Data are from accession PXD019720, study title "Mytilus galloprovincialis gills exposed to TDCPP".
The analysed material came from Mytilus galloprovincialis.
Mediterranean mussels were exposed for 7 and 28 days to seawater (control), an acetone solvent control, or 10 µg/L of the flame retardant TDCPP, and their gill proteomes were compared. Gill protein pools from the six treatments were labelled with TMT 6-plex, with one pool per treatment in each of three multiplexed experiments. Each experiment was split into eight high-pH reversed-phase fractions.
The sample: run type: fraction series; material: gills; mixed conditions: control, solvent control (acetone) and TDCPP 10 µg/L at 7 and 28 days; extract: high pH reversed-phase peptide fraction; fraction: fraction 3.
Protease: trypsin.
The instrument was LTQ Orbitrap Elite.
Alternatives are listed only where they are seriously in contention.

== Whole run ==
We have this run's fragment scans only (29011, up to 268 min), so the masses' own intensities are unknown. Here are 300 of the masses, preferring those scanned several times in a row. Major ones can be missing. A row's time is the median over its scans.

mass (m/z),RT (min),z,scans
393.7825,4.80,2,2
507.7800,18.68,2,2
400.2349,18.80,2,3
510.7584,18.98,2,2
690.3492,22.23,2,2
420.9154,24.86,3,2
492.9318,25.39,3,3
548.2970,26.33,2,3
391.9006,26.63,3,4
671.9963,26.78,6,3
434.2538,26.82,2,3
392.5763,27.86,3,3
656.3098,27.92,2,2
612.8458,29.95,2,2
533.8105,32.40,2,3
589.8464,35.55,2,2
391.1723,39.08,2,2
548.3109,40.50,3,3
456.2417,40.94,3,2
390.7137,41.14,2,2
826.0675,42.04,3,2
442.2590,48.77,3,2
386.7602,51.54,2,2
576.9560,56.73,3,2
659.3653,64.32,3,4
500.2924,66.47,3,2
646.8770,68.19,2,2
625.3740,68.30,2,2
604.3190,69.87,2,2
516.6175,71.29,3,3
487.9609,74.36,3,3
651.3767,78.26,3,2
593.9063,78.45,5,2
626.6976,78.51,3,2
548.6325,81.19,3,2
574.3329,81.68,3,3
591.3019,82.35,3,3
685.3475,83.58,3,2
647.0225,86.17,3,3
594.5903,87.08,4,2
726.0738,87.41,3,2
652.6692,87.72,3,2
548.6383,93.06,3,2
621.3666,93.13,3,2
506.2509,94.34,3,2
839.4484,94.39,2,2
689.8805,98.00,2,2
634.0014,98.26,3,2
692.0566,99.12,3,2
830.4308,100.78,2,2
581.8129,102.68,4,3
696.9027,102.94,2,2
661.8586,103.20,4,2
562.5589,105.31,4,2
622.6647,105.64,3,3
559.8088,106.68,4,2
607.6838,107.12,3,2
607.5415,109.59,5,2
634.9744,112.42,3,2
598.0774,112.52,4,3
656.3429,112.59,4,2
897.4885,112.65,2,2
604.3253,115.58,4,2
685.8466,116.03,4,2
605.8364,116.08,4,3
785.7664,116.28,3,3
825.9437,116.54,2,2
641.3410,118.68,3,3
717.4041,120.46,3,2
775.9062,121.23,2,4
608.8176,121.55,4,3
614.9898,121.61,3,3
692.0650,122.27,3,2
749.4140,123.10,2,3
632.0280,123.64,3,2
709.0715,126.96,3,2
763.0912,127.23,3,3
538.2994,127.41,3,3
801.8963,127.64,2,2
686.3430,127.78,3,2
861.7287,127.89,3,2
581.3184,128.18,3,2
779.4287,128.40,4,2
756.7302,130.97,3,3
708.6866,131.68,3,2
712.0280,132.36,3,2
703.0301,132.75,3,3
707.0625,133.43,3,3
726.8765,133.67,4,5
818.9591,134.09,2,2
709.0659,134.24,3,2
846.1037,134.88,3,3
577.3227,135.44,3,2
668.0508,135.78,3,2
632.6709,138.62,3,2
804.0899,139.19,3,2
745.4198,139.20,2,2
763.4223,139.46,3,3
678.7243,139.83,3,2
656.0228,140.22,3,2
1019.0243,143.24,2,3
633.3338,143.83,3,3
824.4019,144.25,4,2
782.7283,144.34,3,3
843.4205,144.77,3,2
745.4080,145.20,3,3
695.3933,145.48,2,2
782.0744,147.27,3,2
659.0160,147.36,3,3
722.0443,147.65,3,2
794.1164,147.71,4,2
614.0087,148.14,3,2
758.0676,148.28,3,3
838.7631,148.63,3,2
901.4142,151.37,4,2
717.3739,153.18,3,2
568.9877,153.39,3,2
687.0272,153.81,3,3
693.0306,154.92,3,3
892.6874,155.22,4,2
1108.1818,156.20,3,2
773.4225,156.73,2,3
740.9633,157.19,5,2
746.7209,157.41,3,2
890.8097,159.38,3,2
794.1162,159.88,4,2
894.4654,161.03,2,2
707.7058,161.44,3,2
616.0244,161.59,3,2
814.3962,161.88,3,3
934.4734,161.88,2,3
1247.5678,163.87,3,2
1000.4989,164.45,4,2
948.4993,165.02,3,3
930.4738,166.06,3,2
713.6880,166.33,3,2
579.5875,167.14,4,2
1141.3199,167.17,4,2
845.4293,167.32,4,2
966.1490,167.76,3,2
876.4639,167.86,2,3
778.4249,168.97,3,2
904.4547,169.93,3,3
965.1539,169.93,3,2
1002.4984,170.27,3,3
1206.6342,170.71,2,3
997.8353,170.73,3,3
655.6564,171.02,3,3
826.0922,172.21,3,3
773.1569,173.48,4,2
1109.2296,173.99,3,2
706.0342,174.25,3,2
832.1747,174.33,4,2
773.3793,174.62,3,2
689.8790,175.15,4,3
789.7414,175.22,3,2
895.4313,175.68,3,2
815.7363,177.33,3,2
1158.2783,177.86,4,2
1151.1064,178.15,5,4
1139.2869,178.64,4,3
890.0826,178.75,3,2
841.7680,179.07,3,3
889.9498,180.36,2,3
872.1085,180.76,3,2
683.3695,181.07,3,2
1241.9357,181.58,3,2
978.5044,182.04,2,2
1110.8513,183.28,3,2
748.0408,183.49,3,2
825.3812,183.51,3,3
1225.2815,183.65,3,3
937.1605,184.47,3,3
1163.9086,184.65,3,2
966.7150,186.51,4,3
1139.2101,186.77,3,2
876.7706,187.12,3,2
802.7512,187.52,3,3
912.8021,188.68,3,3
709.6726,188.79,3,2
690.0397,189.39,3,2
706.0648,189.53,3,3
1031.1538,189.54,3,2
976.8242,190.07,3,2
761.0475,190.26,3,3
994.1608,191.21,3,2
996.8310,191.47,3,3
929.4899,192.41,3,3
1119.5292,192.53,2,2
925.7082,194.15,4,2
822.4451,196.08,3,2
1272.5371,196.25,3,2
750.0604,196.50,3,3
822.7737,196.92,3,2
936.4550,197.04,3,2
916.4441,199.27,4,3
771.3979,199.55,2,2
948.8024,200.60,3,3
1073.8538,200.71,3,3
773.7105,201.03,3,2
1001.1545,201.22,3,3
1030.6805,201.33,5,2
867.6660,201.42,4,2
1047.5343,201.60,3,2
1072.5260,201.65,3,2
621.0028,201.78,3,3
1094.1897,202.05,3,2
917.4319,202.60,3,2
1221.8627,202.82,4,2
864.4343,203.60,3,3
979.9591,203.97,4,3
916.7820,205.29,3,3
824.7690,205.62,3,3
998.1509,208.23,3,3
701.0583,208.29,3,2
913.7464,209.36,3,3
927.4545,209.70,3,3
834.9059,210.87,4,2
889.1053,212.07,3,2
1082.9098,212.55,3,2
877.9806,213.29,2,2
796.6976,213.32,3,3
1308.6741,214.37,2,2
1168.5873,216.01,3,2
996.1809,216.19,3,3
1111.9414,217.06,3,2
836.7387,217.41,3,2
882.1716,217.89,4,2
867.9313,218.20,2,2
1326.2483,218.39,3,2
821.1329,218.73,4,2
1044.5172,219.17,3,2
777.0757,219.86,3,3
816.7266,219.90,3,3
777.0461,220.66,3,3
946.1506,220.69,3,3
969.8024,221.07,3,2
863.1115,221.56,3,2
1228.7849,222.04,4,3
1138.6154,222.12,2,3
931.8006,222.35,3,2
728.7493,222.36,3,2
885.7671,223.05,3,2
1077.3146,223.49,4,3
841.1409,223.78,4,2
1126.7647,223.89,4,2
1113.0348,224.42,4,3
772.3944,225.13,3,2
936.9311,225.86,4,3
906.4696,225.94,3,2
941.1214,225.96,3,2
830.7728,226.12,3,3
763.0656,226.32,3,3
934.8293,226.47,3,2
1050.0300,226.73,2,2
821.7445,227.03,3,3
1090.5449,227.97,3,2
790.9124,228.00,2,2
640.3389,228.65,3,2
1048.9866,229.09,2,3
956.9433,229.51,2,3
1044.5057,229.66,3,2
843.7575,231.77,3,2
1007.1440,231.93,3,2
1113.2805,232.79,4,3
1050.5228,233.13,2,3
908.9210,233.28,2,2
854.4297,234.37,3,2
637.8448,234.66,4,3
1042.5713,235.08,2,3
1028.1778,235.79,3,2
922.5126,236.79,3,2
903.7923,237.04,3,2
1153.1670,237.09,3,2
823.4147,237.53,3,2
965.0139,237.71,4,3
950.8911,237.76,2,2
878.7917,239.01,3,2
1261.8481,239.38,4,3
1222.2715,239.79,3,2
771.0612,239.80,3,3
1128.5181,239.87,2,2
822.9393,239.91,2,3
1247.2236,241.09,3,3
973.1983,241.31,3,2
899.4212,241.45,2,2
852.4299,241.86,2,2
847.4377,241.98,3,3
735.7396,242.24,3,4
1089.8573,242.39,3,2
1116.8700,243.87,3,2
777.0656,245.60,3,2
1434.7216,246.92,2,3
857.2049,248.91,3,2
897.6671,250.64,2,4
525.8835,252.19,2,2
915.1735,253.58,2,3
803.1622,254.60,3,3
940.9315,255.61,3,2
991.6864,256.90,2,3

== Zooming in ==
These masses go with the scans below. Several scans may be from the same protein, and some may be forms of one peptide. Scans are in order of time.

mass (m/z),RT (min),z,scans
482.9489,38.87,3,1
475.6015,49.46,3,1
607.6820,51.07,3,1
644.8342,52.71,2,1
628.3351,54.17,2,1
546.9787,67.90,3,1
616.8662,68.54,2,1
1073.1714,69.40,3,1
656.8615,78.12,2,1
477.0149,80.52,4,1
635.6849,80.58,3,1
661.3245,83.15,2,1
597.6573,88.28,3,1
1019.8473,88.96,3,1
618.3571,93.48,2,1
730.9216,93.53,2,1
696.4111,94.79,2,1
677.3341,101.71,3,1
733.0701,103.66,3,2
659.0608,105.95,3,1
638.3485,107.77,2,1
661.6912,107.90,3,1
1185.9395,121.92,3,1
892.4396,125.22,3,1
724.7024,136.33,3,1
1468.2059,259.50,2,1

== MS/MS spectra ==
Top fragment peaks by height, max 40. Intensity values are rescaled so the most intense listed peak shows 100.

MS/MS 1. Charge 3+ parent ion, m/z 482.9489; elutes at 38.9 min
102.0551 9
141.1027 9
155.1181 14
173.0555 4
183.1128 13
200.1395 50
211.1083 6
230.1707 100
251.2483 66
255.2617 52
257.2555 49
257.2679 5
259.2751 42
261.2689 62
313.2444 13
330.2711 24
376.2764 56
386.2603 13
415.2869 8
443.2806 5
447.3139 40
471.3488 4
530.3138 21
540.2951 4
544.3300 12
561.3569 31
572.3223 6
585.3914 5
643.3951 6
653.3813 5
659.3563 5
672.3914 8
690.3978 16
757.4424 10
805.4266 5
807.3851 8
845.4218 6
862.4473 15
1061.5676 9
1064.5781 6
Candidate: NLK[TMT6plex]GDENAK[TMT6plex] (high)
Protein: Uncharacterized protein (MGAL_10B003754, A0A8B6D6S3)
Explained peaks: Imm-E = 102.0551, a2 = 200.1395, b2-17 = 211.1083, cleaved tag = 230.1707, y1 = 376.2764, y2 = 447.3139, int. K[TMT6plex]GD = 530.3138, y3-17 = 544.3300, y3 = 561.3569, b3 = 585.3914, int. LK[TMT6plex]GD = 643.3951, int. K[TMT6plex]GDE = 659.3563, y4-18 = 672.3914, y4 = 690.3978, b5 = 757.4424, y5 = 805.4266, y6-17 = 845.4218, y6 = 862.4473

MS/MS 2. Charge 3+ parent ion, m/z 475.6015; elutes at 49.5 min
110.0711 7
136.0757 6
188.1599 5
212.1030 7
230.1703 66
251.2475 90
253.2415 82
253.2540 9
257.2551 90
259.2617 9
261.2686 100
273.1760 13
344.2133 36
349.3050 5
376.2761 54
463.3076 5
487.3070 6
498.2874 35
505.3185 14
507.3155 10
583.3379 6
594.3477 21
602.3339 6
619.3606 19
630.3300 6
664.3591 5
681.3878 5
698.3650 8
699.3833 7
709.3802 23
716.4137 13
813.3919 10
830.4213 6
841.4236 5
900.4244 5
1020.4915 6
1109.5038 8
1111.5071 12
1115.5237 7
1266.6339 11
Candidate: [TMT6plex]-NPGPNPNEK[TMT6plex] (high)
Protein: Far upstream element-binding protein (MGAL_10B027877, A0A8B6FWW3)
Explained peaks: cleaved tag = 230.1703, b1 = 344.2133, y1 = 376.2761, y2-18 = 487.3070, b3 = 498.2874, y2 = 505.3185, y3-17 = 602.3339, y3 = 619.3606, a5 = 681.3878, y4-17 = 699.3833, b5 = 709.3802, y4 = 716.4137

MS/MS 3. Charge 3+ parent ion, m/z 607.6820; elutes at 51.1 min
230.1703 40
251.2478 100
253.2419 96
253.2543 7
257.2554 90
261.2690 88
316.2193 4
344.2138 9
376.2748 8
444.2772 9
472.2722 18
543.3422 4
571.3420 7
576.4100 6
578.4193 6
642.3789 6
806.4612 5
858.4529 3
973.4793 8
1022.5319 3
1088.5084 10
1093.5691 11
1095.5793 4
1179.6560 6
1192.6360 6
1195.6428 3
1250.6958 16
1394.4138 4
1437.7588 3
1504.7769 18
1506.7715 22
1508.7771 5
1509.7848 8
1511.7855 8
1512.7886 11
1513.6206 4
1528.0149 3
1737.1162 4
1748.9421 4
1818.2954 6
Candidate: [TMT6plex]-NQVATDDDK[TMT6plex]K[TMT6plex] (high)
Protein: Cortactin (MGAL_10B060792, A0A8B6BP95)
Explained peaks: cleaved tag = 230.1703, a1 = 316.2193, b1 = 344.2138, y1 = 376.2748, a2 = 444.2772, b2 = 472.2722, a3 = 543.3422, b3 = 571.3420, b4 = 642.3789, b6 = 858.4529, b7 = 973.4793, b8 = 1088.5084, y6 = 1179.6560, y7 = 1250.6958

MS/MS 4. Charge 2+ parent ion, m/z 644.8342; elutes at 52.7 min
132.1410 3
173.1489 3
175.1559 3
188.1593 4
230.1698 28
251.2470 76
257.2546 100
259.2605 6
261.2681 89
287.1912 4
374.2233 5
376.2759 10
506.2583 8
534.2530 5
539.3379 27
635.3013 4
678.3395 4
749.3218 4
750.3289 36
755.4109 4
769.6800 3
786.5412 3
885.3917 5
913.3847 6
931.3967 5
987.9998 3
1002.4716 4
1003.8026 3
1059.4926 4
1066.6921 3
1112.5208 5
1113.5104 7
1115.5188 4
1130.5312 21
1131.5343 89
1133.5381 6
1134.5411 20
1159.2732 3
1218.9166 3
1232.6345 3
Candidate: [TMT6plex]-GSC[Carbamidomethyl]TDYK[TMT6plex] (high)
Protein: galactosylgalactosylxylosylprotein 3-beta-glucuronosyltransferase (MGAL_10B077013, A0A8B6EC82)
Explained peaks: cleaved tag = 230.1698, b1 = 287.1912, b2 = 374.2233, y1 = 376.2759, a3 = 506.2583, b3 = 534.2530, y2 = 539.3379, b4 = 635.3013, b5 = 750.3289, y4 = 755.4109, a6 = 885.3917, b6 = 913.3847, y6 = 1002.4716

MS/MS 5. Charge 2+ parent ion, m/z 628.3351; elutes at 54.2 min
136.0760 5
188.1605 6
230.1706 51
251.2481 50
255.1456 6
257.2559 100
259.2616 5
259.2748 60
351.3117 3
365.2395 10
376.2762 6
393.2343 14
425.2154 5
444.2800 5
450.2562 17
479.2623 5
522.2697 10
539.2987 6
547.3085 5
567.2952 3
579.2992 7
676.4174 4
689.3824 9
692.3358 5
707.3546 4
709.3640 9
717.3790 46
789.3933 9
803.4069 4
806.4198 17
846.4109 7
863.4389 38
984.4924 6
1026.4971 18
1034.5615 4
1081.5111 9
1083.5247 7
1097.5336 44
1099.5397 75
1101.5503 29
Candidate: [TMT6plex]-YGPP[Oxidation]GPP[Oxidation]GPR (medium)
Protein: Collagen, type V/XI/XXIV/XXVII, alpha (MGAL_10B040765, A0A8B6G747), if the peptide is right
Explained peaks: Imm-Y = 136.0760, cleaved tag = 230.1706, y2-17 = 255.1456, a1 = 365.2395, b1 = 393.2343, y4-17 = 425.2154, b2 = 450.2562, y5-17 = 522.2697, y5 = 539.2987, b3 = 547.3085, a5 = 689.3824, y7-17 = 692.3358, y7 = 709.3640, b5 = 717.3790, y8-17 = 789.3933, y8 = 806.4198, y9-17 = 846.4109, y9 = 863.4389, b8 = 984.4924

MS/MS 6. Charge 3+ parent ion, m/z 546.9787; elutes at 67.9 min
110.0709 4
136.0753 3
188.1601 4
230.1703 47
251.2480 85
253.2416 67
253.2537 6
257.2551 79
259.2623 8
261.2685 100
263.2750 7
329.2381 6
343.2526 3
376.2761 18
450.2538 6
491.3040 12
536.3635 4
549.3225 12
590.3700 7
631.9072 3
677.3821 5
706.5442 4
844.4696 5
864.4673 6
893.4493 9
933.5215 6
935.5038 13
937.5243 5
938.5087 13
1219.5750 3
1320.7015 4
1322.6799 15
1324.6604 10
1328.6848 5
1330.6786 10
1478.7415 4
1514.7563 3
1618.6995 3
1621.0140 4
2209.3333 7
Candidate: [TMT6plex]-YGVQTDRVDK[TMT6plex] (fairly high)
Protein: Cortactin (MGAL_10B060792, A0A8B6BP95)
Explained peaks: Imm-Y = 136.0753, cleaved tag = 230.1703, y1 = 376.2761, b2 = 450.2538, y2 = 491.3040, b3 = 549.3225, y3 = 590.3700, b4 = 677.3821, y5-17 = 844.4696, b6 = 893.4493

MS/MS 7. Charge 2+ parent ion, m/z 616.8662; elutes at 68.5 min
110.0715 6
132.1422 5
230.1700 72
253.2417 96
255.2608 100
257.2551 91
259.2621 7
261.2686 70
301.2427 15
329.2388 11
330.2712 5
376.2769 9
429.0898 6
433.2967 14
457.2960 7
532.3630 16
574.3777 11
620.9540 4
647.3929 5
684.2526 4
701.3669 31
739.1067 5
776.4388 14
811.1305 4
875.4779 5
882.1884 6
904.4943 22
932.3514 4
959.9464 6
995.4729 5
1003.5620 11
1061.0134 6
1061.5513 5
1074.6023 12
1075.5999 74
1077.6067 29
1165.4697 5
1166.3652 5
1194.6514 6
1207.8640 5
Candidate: [TMT6plex]-VQEDVGK[TMT6plex] (high)
Protein: Citrate synthase (MGAL_10B048303, A0A8B6C153)
Explained peaks: cleaved tag = 230.1700, a1 = 301.2427, b1 = 329.2388, y1 = 376.2769, y2 = 433.2967, b2 = 457.2960, y3 = 532.3630, y4 = 647.3929, b4 = 701.3669, y5 = 776.4388, y6 = 904.4943

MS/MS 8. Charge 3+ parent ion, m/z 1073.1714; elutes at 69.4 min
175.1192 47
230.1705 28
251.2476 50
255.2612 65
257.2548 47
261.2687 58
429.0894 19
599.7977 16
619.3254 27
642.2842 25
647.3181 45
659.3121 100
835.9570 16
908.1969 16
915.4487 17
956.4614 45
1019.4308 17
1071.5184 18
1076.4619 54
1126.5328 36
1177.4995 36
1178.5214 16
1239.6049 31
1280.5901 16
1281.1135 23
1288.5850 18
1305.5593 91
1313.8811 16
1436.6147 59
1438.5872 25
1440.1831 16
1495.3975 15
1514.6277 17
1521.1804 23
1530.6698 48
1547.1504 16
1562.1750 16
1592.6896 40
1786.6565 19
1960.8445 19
Candidate: [TMT6plex]-GESGSP[Oxidation]GRP[Oxidation]GLP[Oxidation]GQAGVMGATGSSGEP[Oxidation]GAAGDR (low)
Protein: Collagen, type V/XI/XXIV/XXVII, alpha (MGAL_10B040765, A0A8B6G747), if the peptide is right
Explained peaks: y1 = 175.1192, cleaved tag = 230.1705, a5 = 619.3254, y7-17 = 642.2842, b5 = 647.3181, y7 = 659.3121, b8-17 = 956.4614, y11 = 1019.4308, b21^2 = 1071.5184, y12 = 1076.4619, b10-17 = 1126.5328, y13 = 1177.4995, b11-17 = 1239.6049, y15 = 1305.5593, y16 = 1436.6147, y18 = 1592.6896

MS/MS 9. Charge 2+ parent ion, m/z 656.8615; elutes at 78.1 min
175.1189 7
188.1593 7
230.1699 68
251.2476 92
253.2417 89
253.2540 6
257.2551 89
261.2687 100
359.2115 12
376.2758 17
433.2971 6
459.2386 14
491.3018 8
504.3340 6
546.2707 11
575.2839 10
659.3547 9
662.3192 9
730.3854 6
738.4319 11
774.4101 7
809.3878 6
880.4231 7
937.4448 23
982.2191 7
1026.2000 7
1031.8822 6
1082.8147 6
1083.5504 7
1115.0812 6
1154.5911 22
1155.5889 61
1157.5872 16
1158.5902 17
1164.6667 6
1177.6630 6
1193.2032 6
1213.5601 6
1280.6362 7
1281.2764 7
Candidate: [TMT6plex]-ETDSFAGK[TMT6plex] (fairly high)
Protein: Alpha-aminoadipic semialdehyde synthase (MGAL_10B066586, A0A8B6BGG4)
Explained peaks: cleaved tag = 230.1699, b1 = 359.2115, y1 = 376.2758, y2 = 433.2971, y3 = 504.3340, b3 = 575.2839, b4 = 662.3192, y5 = 738.4319, b5 = 809.3878, b6 = 880.4231, b7 = 937.4448

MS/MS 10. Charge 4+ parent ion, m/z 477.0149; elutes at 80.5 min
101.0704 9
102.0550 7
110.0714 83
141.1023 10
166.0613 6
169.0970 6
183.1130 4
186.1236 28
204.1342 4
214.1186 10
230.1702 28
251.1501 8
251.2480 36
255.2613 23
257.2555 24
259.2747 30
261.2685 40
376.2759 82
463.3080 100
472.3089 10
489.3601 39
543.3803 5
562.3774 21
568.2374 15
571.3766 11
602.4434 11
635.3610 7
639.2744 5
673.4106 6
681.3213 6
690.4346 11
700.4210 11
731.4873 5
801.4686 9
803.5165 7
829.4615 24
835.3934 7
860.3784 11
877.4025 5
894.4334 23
Candidate: NVLHTVDDHAIQVSK[TMT6plex] (high)
Protein: Transglutaminase-like domain-containing protein (MGAL_10B086807, A0A8B6H439)
Explained peaks: Imm-Q = 101.0704, Imm-H = 110.0714, a2 = 186.1236, b2 = 214.1186, cleaved tag = 230.1702, int. LH = 251.1501, y1 = 376.2759, y2 = 463.3080, y3 = 562.3774, y4-17 = 673.4106, y4 = 690.4346, y5 = 803.5165, b8-17 = 877.4025, b8 = 894.4334

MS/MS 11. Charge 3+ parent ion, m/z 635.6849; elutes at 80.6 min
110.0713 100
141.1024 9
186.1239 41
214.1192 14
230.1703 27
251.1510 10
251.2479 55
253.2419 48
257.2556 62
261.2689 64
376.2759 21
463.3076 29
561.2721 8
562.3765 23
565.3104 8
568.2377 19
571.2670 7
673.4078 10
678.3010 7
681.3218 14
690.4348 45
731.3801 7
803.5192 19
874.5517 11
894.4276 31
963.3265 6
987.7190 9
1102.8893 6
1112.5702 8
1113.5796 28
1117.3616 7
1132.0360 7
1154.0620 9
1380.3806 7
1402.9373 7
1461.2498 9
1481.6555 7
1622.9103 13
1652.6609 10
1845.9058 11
The same neutral mass as scan 10, in a different charge state and at about the same time. Recurring here: scan 10's b2, b8, y1, y2, y3, y4 and y5.
Candidate: NVLHTVDDHAIQVSK[TMT6plex] (high)
Protein: Transglutaminase-like domain-containing protein (MGAL_10B086807, A0A8B6H439)
Explained peaks: Imm-H = 110.0713, a2 = 186.1239, b2 = 214.1192, cleaved tag = 230.1703, int. LH = 251.1510, y1 = 376.2759, y2 = 463.3076, y3 = 562.3765, b5 = 565.3104, y4-17 = 673.4078, y4 = 690.4348, y5 = 803.5192, y6 = 874.5517, b8 = 894.4276

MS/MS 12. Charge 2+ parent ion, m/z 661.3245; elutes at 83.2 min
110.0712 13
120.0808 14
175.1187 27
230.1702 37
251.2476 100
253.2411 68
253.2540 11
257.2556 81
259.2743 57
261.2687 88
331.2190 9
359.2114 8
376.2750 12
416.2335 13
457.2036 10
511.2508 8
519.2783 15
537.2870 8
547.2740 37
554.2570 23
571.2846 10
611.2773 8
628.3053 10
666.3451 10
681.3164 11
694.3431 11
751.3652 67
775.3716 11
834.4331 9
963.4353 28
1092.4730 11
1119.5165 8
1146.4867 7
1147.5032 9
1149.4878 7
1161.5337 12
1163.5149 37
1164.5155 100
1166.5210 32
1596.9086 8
Candidate: [TMT6plex]-EGMFGPP[Oxidation]GER (medium)
Protein: Collagen, type V/XI/XXIV/XXVII, alpha (MGAL_10B040765, A0A8B6G747), if the peptide is right
Explained peaks: Imm-F = 120.0808, y1 = 175.1187, cleaved tag = 230.1702, a1 = 331.2190, b1 = 359.2114, b2 = 416.2335, y4-17 = 457.2036, a3 = 519.2783, b3 = 547.2740, y5-17 = 554.2570, y5 = 571.2846, y6-17 = 611.2773, y6 = 628.3053, a4 = 666.3451, b4 = 694.3431, b5 = 751.3652, y7 = 775.3716, y9 = 963.4353

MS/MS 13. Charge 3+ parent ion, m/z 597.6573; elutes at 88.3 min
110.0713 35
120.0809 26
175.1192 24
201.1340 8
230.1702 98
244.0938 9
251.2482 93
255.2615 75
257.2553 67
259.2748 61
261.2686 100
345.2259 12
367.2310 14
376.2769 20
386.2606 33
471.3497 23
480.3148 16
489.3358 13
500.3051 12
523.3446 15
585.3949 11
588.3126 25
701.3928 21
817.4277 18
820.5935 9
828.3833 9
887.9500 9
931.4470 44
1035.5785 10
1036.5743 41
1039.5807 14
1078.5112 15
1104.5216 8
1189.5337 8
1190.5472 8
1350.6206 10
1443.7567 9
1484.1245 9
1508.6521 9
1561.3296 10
Candidate: LK[TMT6plex]NQFDDINEAVR (high)
Protein: Transcriptional coactivator p15 (PC4) C-terminal domain-containing protein (MGAL_10B093231, A0A8B6C4L7)
Explained peaks: Imm-F = 120.0809, y1 = 175.1192, cleaved tag = 230.1702, y3 = 345.2259, b2 = 471.3497, b3 = 585.3949, y5 = 588.3126, y6 = 701.3928, y8 = 931.4470, y9 = 1078.5112, y10-17 = 1189.5337, y10-17 iso1 = 1190.5472

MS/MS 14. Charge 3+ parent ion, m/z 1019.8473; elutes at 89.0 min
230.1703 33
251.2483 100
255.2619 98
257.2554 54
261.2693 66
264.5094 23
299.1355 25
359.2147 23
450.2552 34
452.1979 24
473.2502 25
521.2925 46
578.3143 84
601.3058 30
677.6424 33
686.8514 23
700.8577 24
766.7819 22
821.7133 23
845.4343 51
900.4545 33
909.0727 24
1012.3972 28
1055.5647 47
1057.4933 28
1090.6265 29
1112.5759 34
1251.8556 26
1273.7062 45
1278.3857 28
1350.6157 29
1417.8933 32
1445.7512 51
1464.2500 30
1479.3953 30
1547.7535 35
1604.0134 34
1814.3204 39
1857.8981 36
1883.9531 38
Candidate: [TMT6plex]-GYAGPP[Oxidation]GP[Oxidation]IGSP[Oxidation]GQDGDK[TMT6plex]GEIGAP[Oxidation]GQR (very low)
Protein: Collagen, type V/XI/XXIV/XXVII, alpha (MGAL_10B040765, A0A8B6G747), if the peptide is right
Explained peaks: cleaved tag = 230.1703, b2 = 450.2552, y4 = 473.2502, b3 = 521.2925, b4 = 578.3143, y6 = 601.3058, b7 = 845.4343, y9 = 900.4545

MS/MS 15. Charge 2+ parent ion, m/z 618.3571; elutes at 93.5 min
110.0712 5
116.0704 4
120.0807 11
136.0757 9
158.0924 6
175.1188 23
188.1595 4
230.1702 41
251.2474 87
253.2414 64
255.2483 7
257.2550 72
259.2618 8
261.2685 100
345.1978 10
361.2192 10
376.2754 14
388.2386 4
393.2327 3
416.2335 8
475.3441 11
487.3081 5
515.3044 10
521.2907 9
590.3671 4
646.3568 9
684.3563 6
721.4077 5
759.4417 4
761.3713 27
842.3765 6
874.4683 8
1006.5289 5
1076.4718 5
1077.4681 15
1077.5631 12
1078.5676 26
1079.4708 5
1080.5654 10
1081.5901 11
Candidate: [TMT6plex]-DAVMDVK[TMT6plex] (fairly high)
Protein: Centriolar protein POC1 (MGAL_10B091390, A0A8B6GCW0)
Explained peaks: cleaved tag = 230.1702, b1 = 345.1978, y1 = 376.2754, a2 = 388.2386, b2 = 416.2335, y2 = 475.3441, a3 = 487.3081, b3 = 515.3044, y3 = 590.3671, y4 = 721.4077, b5 = 761.3713
Likely co-fragmented peptide: [TMT6plex]-TESVLDSVR, 2+, precursor 617.85. Ions: y1 = 175.1188, y3 = 361.2192, b4 = 646.3568, b5 = 759.4417, b6 = 874.4683

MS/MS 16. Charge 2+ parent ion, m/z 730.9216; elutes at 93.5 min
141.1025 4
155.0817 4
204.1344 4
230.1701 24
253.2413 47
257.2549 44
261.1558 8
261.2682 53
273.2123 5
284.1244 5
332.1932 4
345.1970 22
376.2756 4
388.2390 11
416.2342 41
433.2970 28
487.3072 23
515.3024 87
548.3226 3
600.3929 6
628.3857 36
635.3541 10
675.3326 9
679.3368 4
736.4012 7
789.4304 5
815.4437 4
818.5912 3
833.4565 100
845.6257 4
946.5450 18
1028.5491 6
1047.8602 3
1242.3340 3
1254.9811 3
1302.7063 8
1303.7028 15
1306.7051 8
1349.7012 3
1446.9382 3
Candidate: [TMT6plex]-DAVIPTSDGK[TMT6plex] (high)
Protein: Transglutaminase-like domain-containing protein (MGAL_10B086807, A0A8B6H439)
Explained peaks: cleaved tag = 230.1701, b1 = 345.1970, y1 = 376.2756, a2 = 388.2390, b2 = 416.2342, y2 = 433.2970, a3 = 487.3072, b3 = 515.3024, y3 = 548.3226, a4 = 600.3929, b4 = 628.3857, y4 = 635.3541, y5 = 736.4012, y6-18 = 815.4437, y6 = 833.4565, y7 = 946.5450, b8 = 1028.5491

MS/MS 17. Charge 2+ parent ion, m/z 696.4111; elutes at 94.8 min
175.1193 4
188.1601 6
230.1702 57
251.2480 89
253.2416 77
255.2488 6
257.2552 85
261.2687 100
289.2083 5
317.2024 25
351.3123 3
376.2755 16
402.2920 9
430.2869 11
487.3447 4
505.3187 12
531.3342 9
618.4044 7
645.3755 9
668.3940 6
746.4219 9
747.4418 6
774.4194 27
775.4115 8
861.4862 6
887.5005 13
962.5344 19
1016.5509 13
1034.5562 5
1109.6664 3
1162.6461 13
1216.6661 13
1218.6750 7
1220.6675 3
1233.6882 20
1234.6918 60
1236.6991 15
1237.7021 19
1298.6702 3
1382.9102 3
Candidate: [TMT6plex]-SITNEIEK[TMT6plex] (high)
Protein: Transglutaminase-like domain-containing protein (MGAL_10B086807, A0A8B6H439)
Explained peaks: cleaved tag = 230.1702, a1 = 289.2083, b1 = 317.2024, y1 = 376.2755, a2 = 402.2920, b2 = 430.2869, y2 = 505.3187, b3 = 531.3342, y3 = 618.4044, b4 = 645.3755, a5 = 746.4219, y4 = 747.4418, b5 = 774.4194, y5 = 861.4862, b6 = 887.5005, y6 = 962.5344, b7 = 1016.5509

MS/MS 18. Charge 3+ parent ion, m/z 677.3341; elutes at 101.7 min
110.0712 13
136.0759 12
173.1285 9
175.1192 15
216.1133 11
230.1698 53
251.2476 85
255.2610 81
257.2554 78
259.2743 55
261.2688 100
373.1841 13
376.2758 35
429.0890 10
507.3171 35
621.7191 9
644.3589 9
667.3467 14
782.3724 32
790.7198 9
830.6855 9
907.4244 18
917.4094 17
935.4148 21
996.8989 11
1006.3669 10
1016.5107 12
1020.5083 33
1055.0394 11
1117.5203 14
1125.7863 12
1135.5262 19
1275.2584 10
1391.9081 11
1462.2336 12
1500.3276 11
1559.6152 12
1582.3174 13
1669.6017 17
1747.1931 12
Candidate: ESRPAGYSSLSIDC[Carbamidomethyl]MK[TMT6plex] (fairly high)
Protein: WSC domain-containing protein (MGAL_10B035930, A0A8B6FL04)
Explained peaks: Imm-Y = 136.0759, cleaved tag = 230.1698, b3 = 373.1841, y1 = 376.2758, y2 = 507.3171, y3 = 667.3467, y4 = 782.3724, a9 = 907.4244, b9-18 = 917.4094, b9 = 935.4148, b11-18 = 1117.5203, b11 = 1135.5262

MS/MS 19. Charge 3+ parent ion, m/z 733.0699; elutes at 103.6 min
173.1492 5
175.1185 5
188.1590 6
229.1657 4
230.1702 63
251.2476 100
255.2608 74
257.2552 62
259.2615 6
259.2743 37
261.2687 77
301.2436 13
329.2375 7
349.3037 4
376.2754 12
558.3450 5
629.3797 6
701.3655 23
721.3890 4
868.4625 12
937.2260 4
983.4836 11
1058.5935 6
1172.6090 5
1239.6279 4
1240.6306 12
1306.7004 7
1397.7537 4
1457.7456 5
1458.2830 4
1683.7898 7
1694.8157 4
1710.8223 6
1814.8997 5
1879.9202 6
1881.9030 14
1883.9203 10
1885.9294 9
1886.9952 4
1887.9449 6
Relative to scan 7, the neutral mass is about 964.47 Da heavier. Shared peaks include scan 7's b1, b4 and y1. Shifted by that mass: scan 7's y2 to 1397.7537 (y8 here).
Candidate: [TMT6plex]-VQEDVGK[TMT6plex]DFSEEK[TMT6plex] (fairly high)
Protein: Citrate synthase (MGAL_10B048303, A0A8B6C153)
Explained peaks: cleaved tag = 230.1702, a1 = 301.2436, b1 = 329.2375, y1 = 376.2754, a3 = 558.3450, b4 = 701.3655, y4 = 721.3890, y5 = 868.4625, y6 = 983.4836, y8 = 1397.7537

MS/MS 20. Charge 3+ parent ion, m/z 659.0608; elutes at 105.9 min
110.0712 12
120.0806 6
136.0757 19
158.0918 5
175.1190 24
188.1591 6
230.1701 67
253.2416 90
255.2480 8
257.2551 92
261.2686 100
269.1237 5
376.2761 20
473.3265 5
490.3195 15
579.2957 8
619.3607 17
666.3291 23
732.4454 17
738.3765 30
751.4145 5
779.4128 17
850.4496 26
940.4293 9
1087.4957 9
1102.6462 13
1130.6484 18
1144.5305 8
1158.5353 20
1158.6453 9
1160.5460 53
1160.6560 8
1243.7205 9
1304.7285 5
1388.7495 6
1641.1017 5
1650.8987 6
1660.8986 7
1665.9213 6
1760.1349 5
Candidate: [TMT6plex]-K[TMT6plex]IEDGEILENK[TMT6plex] (fairly high)
Protein: Biogenesis of lysosome-related organelles complex 1 subunit 5 (MGAL_10B016628, A0A8B6HB61)
Explained peaks: cleaved tag = 230.1701, y1 = 376.2761, y2 = 490.3195, y3 = 619.3607, y4 = 732.4454, a6 = 1102.6462, b6 = 1130.6484, b7 = 1243.7205, y10 = 1388.7495

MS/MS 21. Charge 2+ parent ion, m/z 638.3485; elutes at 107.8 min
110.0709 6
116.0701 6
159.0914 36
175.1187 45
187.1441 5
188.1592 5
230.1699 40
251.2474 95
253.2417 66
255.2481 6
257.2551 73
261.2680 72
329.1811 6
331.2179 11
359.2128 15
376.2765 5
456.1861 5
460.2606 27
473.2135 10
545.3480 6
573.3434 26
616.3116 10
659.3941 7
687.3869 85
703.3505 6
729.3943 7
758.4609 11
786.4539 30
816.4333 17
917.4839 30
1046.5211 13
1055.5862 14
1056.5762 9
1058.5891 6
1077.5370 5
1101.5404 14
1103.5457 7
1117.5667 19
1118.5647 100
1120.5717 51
Candidate: [TMT6plex]-ETINVWER (high)
Protein: Alpha-aminoadipic semialdehyde synthase (MGAL_10B066586, A0A8B6BGG4)
Explained peaks: Imm-W = 159.0914, y1 = 175.1187, cleaved tag = 230.1699, int. TIN = 329.1811, a1 = 331.2179, b1 = 359.2128, b2 = 460.2606, y3-17 = 473.2135, a3 = 545.3480, b3 = 573.3434, a4 = 659.3941, b4 = 687.3869, y5 = 703.3505, a5 = 758.4609, b5 = 786.4539, y6 = 816.4333, y7 = 917.4839

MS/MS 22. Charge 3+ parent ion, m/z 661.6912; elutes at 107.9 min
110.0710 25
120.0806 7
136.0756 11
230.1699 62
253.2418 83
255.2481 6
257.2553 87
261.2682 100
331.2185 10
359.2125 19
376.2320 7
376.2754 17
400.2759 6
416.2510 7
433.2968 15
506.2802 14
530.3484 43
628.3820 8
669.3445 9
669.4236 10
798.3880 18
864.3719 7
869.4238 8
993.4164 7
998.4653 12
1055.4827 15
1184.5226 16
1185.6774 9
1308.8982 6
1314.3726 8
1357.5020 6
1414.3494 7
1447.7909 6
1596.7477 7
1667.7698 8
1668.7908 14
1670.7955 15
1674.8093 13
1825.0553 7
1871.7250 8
Candidate: [TMT6plex]-EFYEAEGELRPGK[TMT6plex] (high)
Protein: Transcriptional coactivator p15 (PC4) C-terminal domain-containing protein (MGAL_10B093231, A0A8B6C4L7)
Explained peaks: Imm-F = 120.0806, Imm-Y = 136.0756, cleaved tag = 230.1699, a1 = 331.2185, b1 = 359.2125, y1 = 376.2754, y2 = 433.2968, b2 = 506.2802, y3 = 530.3484, b3 = 669.3445, y4-17 = 669.4236, b4 = 798.3880, b5 = 869.4238, b6 = 998.4653, b7 = 1055.4827, b8 = 1184.5226, y9 = 1185.6774

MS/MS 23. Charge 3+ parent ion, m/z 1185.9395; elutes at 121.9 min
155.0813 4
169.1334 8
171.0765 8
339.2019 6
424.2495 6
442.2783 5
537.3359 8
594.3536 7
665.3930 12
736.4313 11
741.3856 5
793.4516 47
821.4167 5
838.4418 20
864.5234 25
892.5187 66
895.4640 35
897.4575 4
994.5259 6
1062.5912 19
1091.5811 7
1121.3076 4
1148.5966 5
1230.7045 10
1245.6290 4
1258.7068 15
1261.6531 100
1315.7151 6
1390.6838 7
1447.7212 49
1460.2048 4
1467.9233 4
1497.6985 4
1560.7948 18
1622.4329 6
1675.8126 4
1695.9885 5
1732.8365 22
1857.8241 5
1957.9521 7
Candidate: [TMT6plex]-GHLGAAGVP[Oxidation]GPVGPEGPQGDIGEP[Oxidation]GPVGPP[Oxidation]GELGPR (medium)
Protein: Collagen, type V/XI/XXIV/XXVII, alpha (MGAL_10B040765, A0A8B6G747), if the peptide is right
Explained peaks: int. GP = 155.0813, int. P[Oxidation]G = 171.0765, b2 = 424.2495, y4 = 442.2783, b3 = 537.3359, b4 = 594.3536, b5 = 665.3930, b6 = 736.4313, y7 = 741.3856, b7 = 793.4516, y8-17 = 821.4167, y8 = 838.4418, a8 = 864.5234, b8 = 892.5187, y9 = 895.4640, y10 = 994.5259, b10 = 1062.5912, y11 = 1091.5811, y12 = 1148.5966, a12 = 1230.7045, b12 = 1258.7068, y13 = 1261.6531, b13 = 1315.7151, y14 = 1390.6838, y15 = 1447.7212, y16 = 1560.7948, y17 = 1675.8126, y18 = 1732.8365, y20 = 1957.9521

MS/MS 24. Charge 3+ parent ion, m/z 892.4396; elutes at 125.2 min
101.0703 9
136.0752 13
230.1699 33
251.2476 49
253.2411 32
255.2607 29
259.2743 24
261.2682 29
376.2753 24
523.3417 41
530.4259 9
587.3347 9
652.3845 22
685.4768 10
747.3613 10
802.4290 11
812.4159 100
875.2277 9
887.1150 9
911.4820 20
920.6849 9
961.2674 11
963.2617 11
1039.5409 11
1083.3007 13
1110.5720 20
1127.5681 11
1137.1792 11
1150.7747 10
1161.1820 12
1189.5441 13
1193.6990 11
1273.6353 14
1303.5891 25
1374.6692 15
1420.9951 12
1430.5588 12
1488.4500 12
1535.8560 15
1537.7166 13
Candidate: EDTQENK[TMT6plex]DNVYAQVC[Carbamidomethyl]EFK[TMT6plex] (high)
Protein: Transglutaminase-like domain-containing protein (MGAL_10B086807, A0A8B6H439)
Explained peaks: Imm-Q = 101.0703, Imm-Y = 136.0752, cleaved tag = 230.1699, y1 = 376.2753, y2 = 523.3417, int. NK[TMT6plex]D = 587.3347, y3 = 652.3845, y4 = 812.4159, y5 = 911.4820, y6 = 1039.5409, y7 = 1110.5720, b8 = 1189.5441, y8 = 1273.6353, b9 = 1303.5891

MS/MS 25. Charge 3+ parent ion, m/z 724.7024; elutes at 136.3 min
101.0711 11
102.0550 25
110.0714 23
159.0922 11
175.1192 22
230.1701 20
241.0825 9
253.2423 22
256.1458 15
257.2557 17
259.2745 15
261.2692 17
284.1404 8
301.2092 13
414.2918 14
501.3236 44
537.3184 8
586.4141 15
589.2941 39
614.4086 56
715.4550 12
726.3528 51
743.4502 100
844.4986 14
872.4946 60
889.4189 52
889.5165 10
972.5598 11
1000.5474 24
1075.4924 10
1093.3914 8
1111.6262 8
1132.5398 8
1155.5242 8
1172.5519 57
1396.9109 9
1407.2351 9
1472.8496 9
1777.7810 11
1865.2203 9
Candidate: [TMT6plex]-ALSLEEQPWYHGEIDR (high)
Protein: B-cell linker protein (MGAL_10B006980, A0A8B6CZQ8)
Explained peaks: Imm-Q = 101.0711, Imm-E = 102.0550, Imm-H = 110.0714, Imm-W = 159.0922, y1 = 175.1192, cleaved tag = 230.1701, int. PW-28 = 256.1458, int. PW = 284.1404, b1 = 301.2092, b2 = 414.2918, b3 = 501.3236, a4 = 586.4141, y5 = 589.2941, b4 = 614.4086, a5 = 715.4550, y6 = 726.3528, b5 = 743.4502, a6 = 844.4986, b6 = 872.4946, y7 = 889.4189, a7 = 972.5598, b7 = 1000.5474, y8 = 1075.4924, y9-17 = 1155.5242, y9 = 1172.5519

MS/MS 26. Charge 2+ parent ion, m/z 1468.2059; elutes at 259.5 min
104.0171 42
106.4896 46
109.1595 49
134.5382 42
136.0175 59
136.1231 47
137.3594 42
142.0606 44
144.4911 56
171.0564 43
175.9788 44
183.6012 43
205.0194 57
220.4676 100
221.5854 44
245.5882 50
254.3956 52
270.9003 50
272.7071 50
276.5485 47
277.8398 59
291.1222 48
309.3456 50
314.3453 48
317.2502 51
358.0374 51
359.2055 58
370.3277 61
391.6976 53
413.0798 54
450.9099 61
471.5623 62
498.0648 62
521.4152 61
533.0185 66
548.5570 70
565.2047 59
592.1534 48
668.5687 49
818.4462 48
Candidate: unidentified

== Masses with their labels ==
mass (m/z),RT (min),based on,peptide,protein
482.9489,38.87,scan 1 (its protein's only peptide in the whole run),NLK[TMT6plex]GDENAK[TMT6plex],Uncharacterized protein (A0A8B6D6S3) (rests on one peptide)
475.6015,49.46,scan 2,[TMT6plex]-NPGPNPNEK[TMT6plex],Far upstream element-binding protein (A0A8B6FWW3)
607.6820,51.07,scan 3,[TMT6plex]-NQVATDDDK[TMT6plex]K[TMT6plex],Cortactin (A0A8B6BP95)
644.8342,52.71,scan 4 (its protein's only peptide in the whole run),[TMT6plex]-GSC[Carbamidomethyl]TDYK[TMT6plex],galactosylgalactosylxylosylprotein 3-beta-glucuronosyltransferase (A0A8B6EC82) (rests on one peptide)
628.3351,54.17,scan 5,[TMT6plex]-YGPP[Oxidation]GPP[Oxidation]GPR (uncertain),"Collagen, type V/XI/XXIV/XXVII, alpha (A0A8B6G747), if the peptide is right"
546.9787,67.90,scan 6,[TMT6plex]-YGVQTDRVDK[TMT6plex],Cortactin (A0A8B6BP95)
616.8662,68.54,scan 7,[TMT6plex]-VQEDVGK[TMT6plex],Citrate synthase (A0A8B6C153)
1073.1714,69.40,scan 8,[TMT6plex]-GESGSP[Oxidation]GRP[Oxidation]GLP[Oxidation]GQAGVMGATGSSGEP[Oxidation]GAAGDR (only a guess),"Collagen, type V/XI/XXIV/XXVII, alpha (A0A8B6G747), if the peptide is right"
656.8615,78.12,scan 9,[TMT6plex]-ETDSFAGK[TMT6plex],Alpha-aminoadipic semialdehyde synthase (A0A8B6BGG4)
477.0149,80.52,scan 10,NVLHTVDDHAIQVSK[TMT6plex],Transglutaminase-like domain-containing protein (A0A8B6H439)
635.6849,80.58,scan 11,NVLHTVDDHAIQVSK[TMT6plex],Transglutaminase-like domain-containing protein (A0A8B6H439)
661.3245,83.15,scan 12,[TMT6plex]-EGMFGPP[Oxidation]GER (uncertain),"Collagen, type V/XI/XXIV/XXVII, alpha (A0A8B6G747), if the peptide is right"
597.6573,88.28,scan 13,LK[TMT6plex]NQFDDINEAVR,Transcriptional coactivator p15 (PC4) C-terminal domain-containing protein (A0A8B6C4L7)
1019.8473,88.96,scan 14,[TMT6plex]-GYAGPP[Oxidation]GP[Oxidation]IGSP[Oxidation]GQDGDK[TMT6plex]GEIGAP[Oxidation]GQR (only a guess),"Collagen, type V/XI/XXIV/XXVII, alpha (A0A8B6G747), if the peptide is right"
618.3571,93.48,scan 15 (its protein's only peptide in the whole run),[TMT6plex]-DAVMDVK[TMT6plex],Centriolar protein POC1 (A0A8B6GCW0) (rests on one peptide)
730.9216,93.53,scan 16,[TMT6plex]-DAVIPTSDGK[TMT6plex],Transglutaminase-like domain-containing protein (A0A8B6H439)
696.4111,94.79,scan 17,[TMT6plex]-SITNEIEK[TMT6plex],Transglutaminase-like domain-containing protein (A0A8B6H439)
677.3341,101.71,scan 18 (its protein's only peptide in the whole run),ESRPAGYSSLSIDC[Carbamidomethyl]MK[TMT6plex],WSC domain-containing protein (A0A8B6FL04) (rests on one peptide)
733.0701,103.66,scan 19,[TMT6plex]-VQEDVGK[TMT6plex]DFSEEK[TMT6plex],Citrate synthase (A0A8B6C153)
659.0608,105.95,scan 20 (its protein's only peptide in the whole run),[TMT6plex]-K[TMT6plex]IEDGEILENK[TMT6plex],Biogenesis of lysosome-related organelles complex 1 subunit 5 (A0A8B6HB61) (rests on one peptide)
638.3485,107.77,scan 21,[TMT6plex]-ETINVWER,Alpha-aminoadipic semialdehyde synthase (A0A8B6BGG4)
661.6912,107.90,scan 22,[TMT6plex]-EFYEAEGELRPGK[TMT6plex],Transcriptional coactivator p15 (PC4) C-terminal domain-containing protein (A0A8B6C4L7)
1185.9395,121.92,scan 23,[TMT6plex]-GHLGAAGVP[Oxidation]GPVGPEGPQGDIGEP[Oxidation]GPVGPP[Oxidation]GELGPR (uncertain),"Collagen, type V/XI/XXIV/XXVII, alpha (A0A8B6G747), if the peptide is right"
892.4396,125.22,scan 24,EDTQENK[TMT6plex]DNVYAQVC[Carbamidomethyl]EFK[TMT6plex],Transglutaminase-like domain-containing protein (A0A8B6H439)
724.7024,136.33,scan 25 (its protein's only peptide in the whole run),[TMT6plex]-ALSLEEQPWYHGEIDR,B-cell linker protein (A0A8B6CZQ8) (rests on one peptide)
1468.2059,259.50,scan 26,unassigned,-

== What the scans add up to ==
- Scans 3 and 6: 2 peptides of Cortactin (MGAL_10B060792, A0A8B6BP95). These scans cover residues 158-167 and 260-269 of its 723 residues.
- Scans 7 and 19: 2 peptides of Citrate synthase (MGAL_10B048303, A0A8B6C153). These scans cover residues 319-331 of its 469 residues.
- Scans 9 and 21: 2 peptides of Alpha-aminoadipic semialdehyde synthase (MGAL_10B066586, A0A8B6BGG4). These scans cover residues 39-46 and 395-402 of its 943 residues.
- Scans 10, 11, 16, 17 and 24: 4 peptides of Transglutaminase-like domain-containing protein (MGAL_10B086807, A0A8B6H439). These scans cover residues 385-394, 648-662, 680-687 and 936-953 of its 1306 residues.
- Scans 13 and 22: 2 peptides of Transcriptional coactivator p15 (PC4) C-terminal domain-containing protein (MGAL_10B093231, A0A8B6C4L7). These scans cover residues 91-103 and 116-128 of its 224 residues.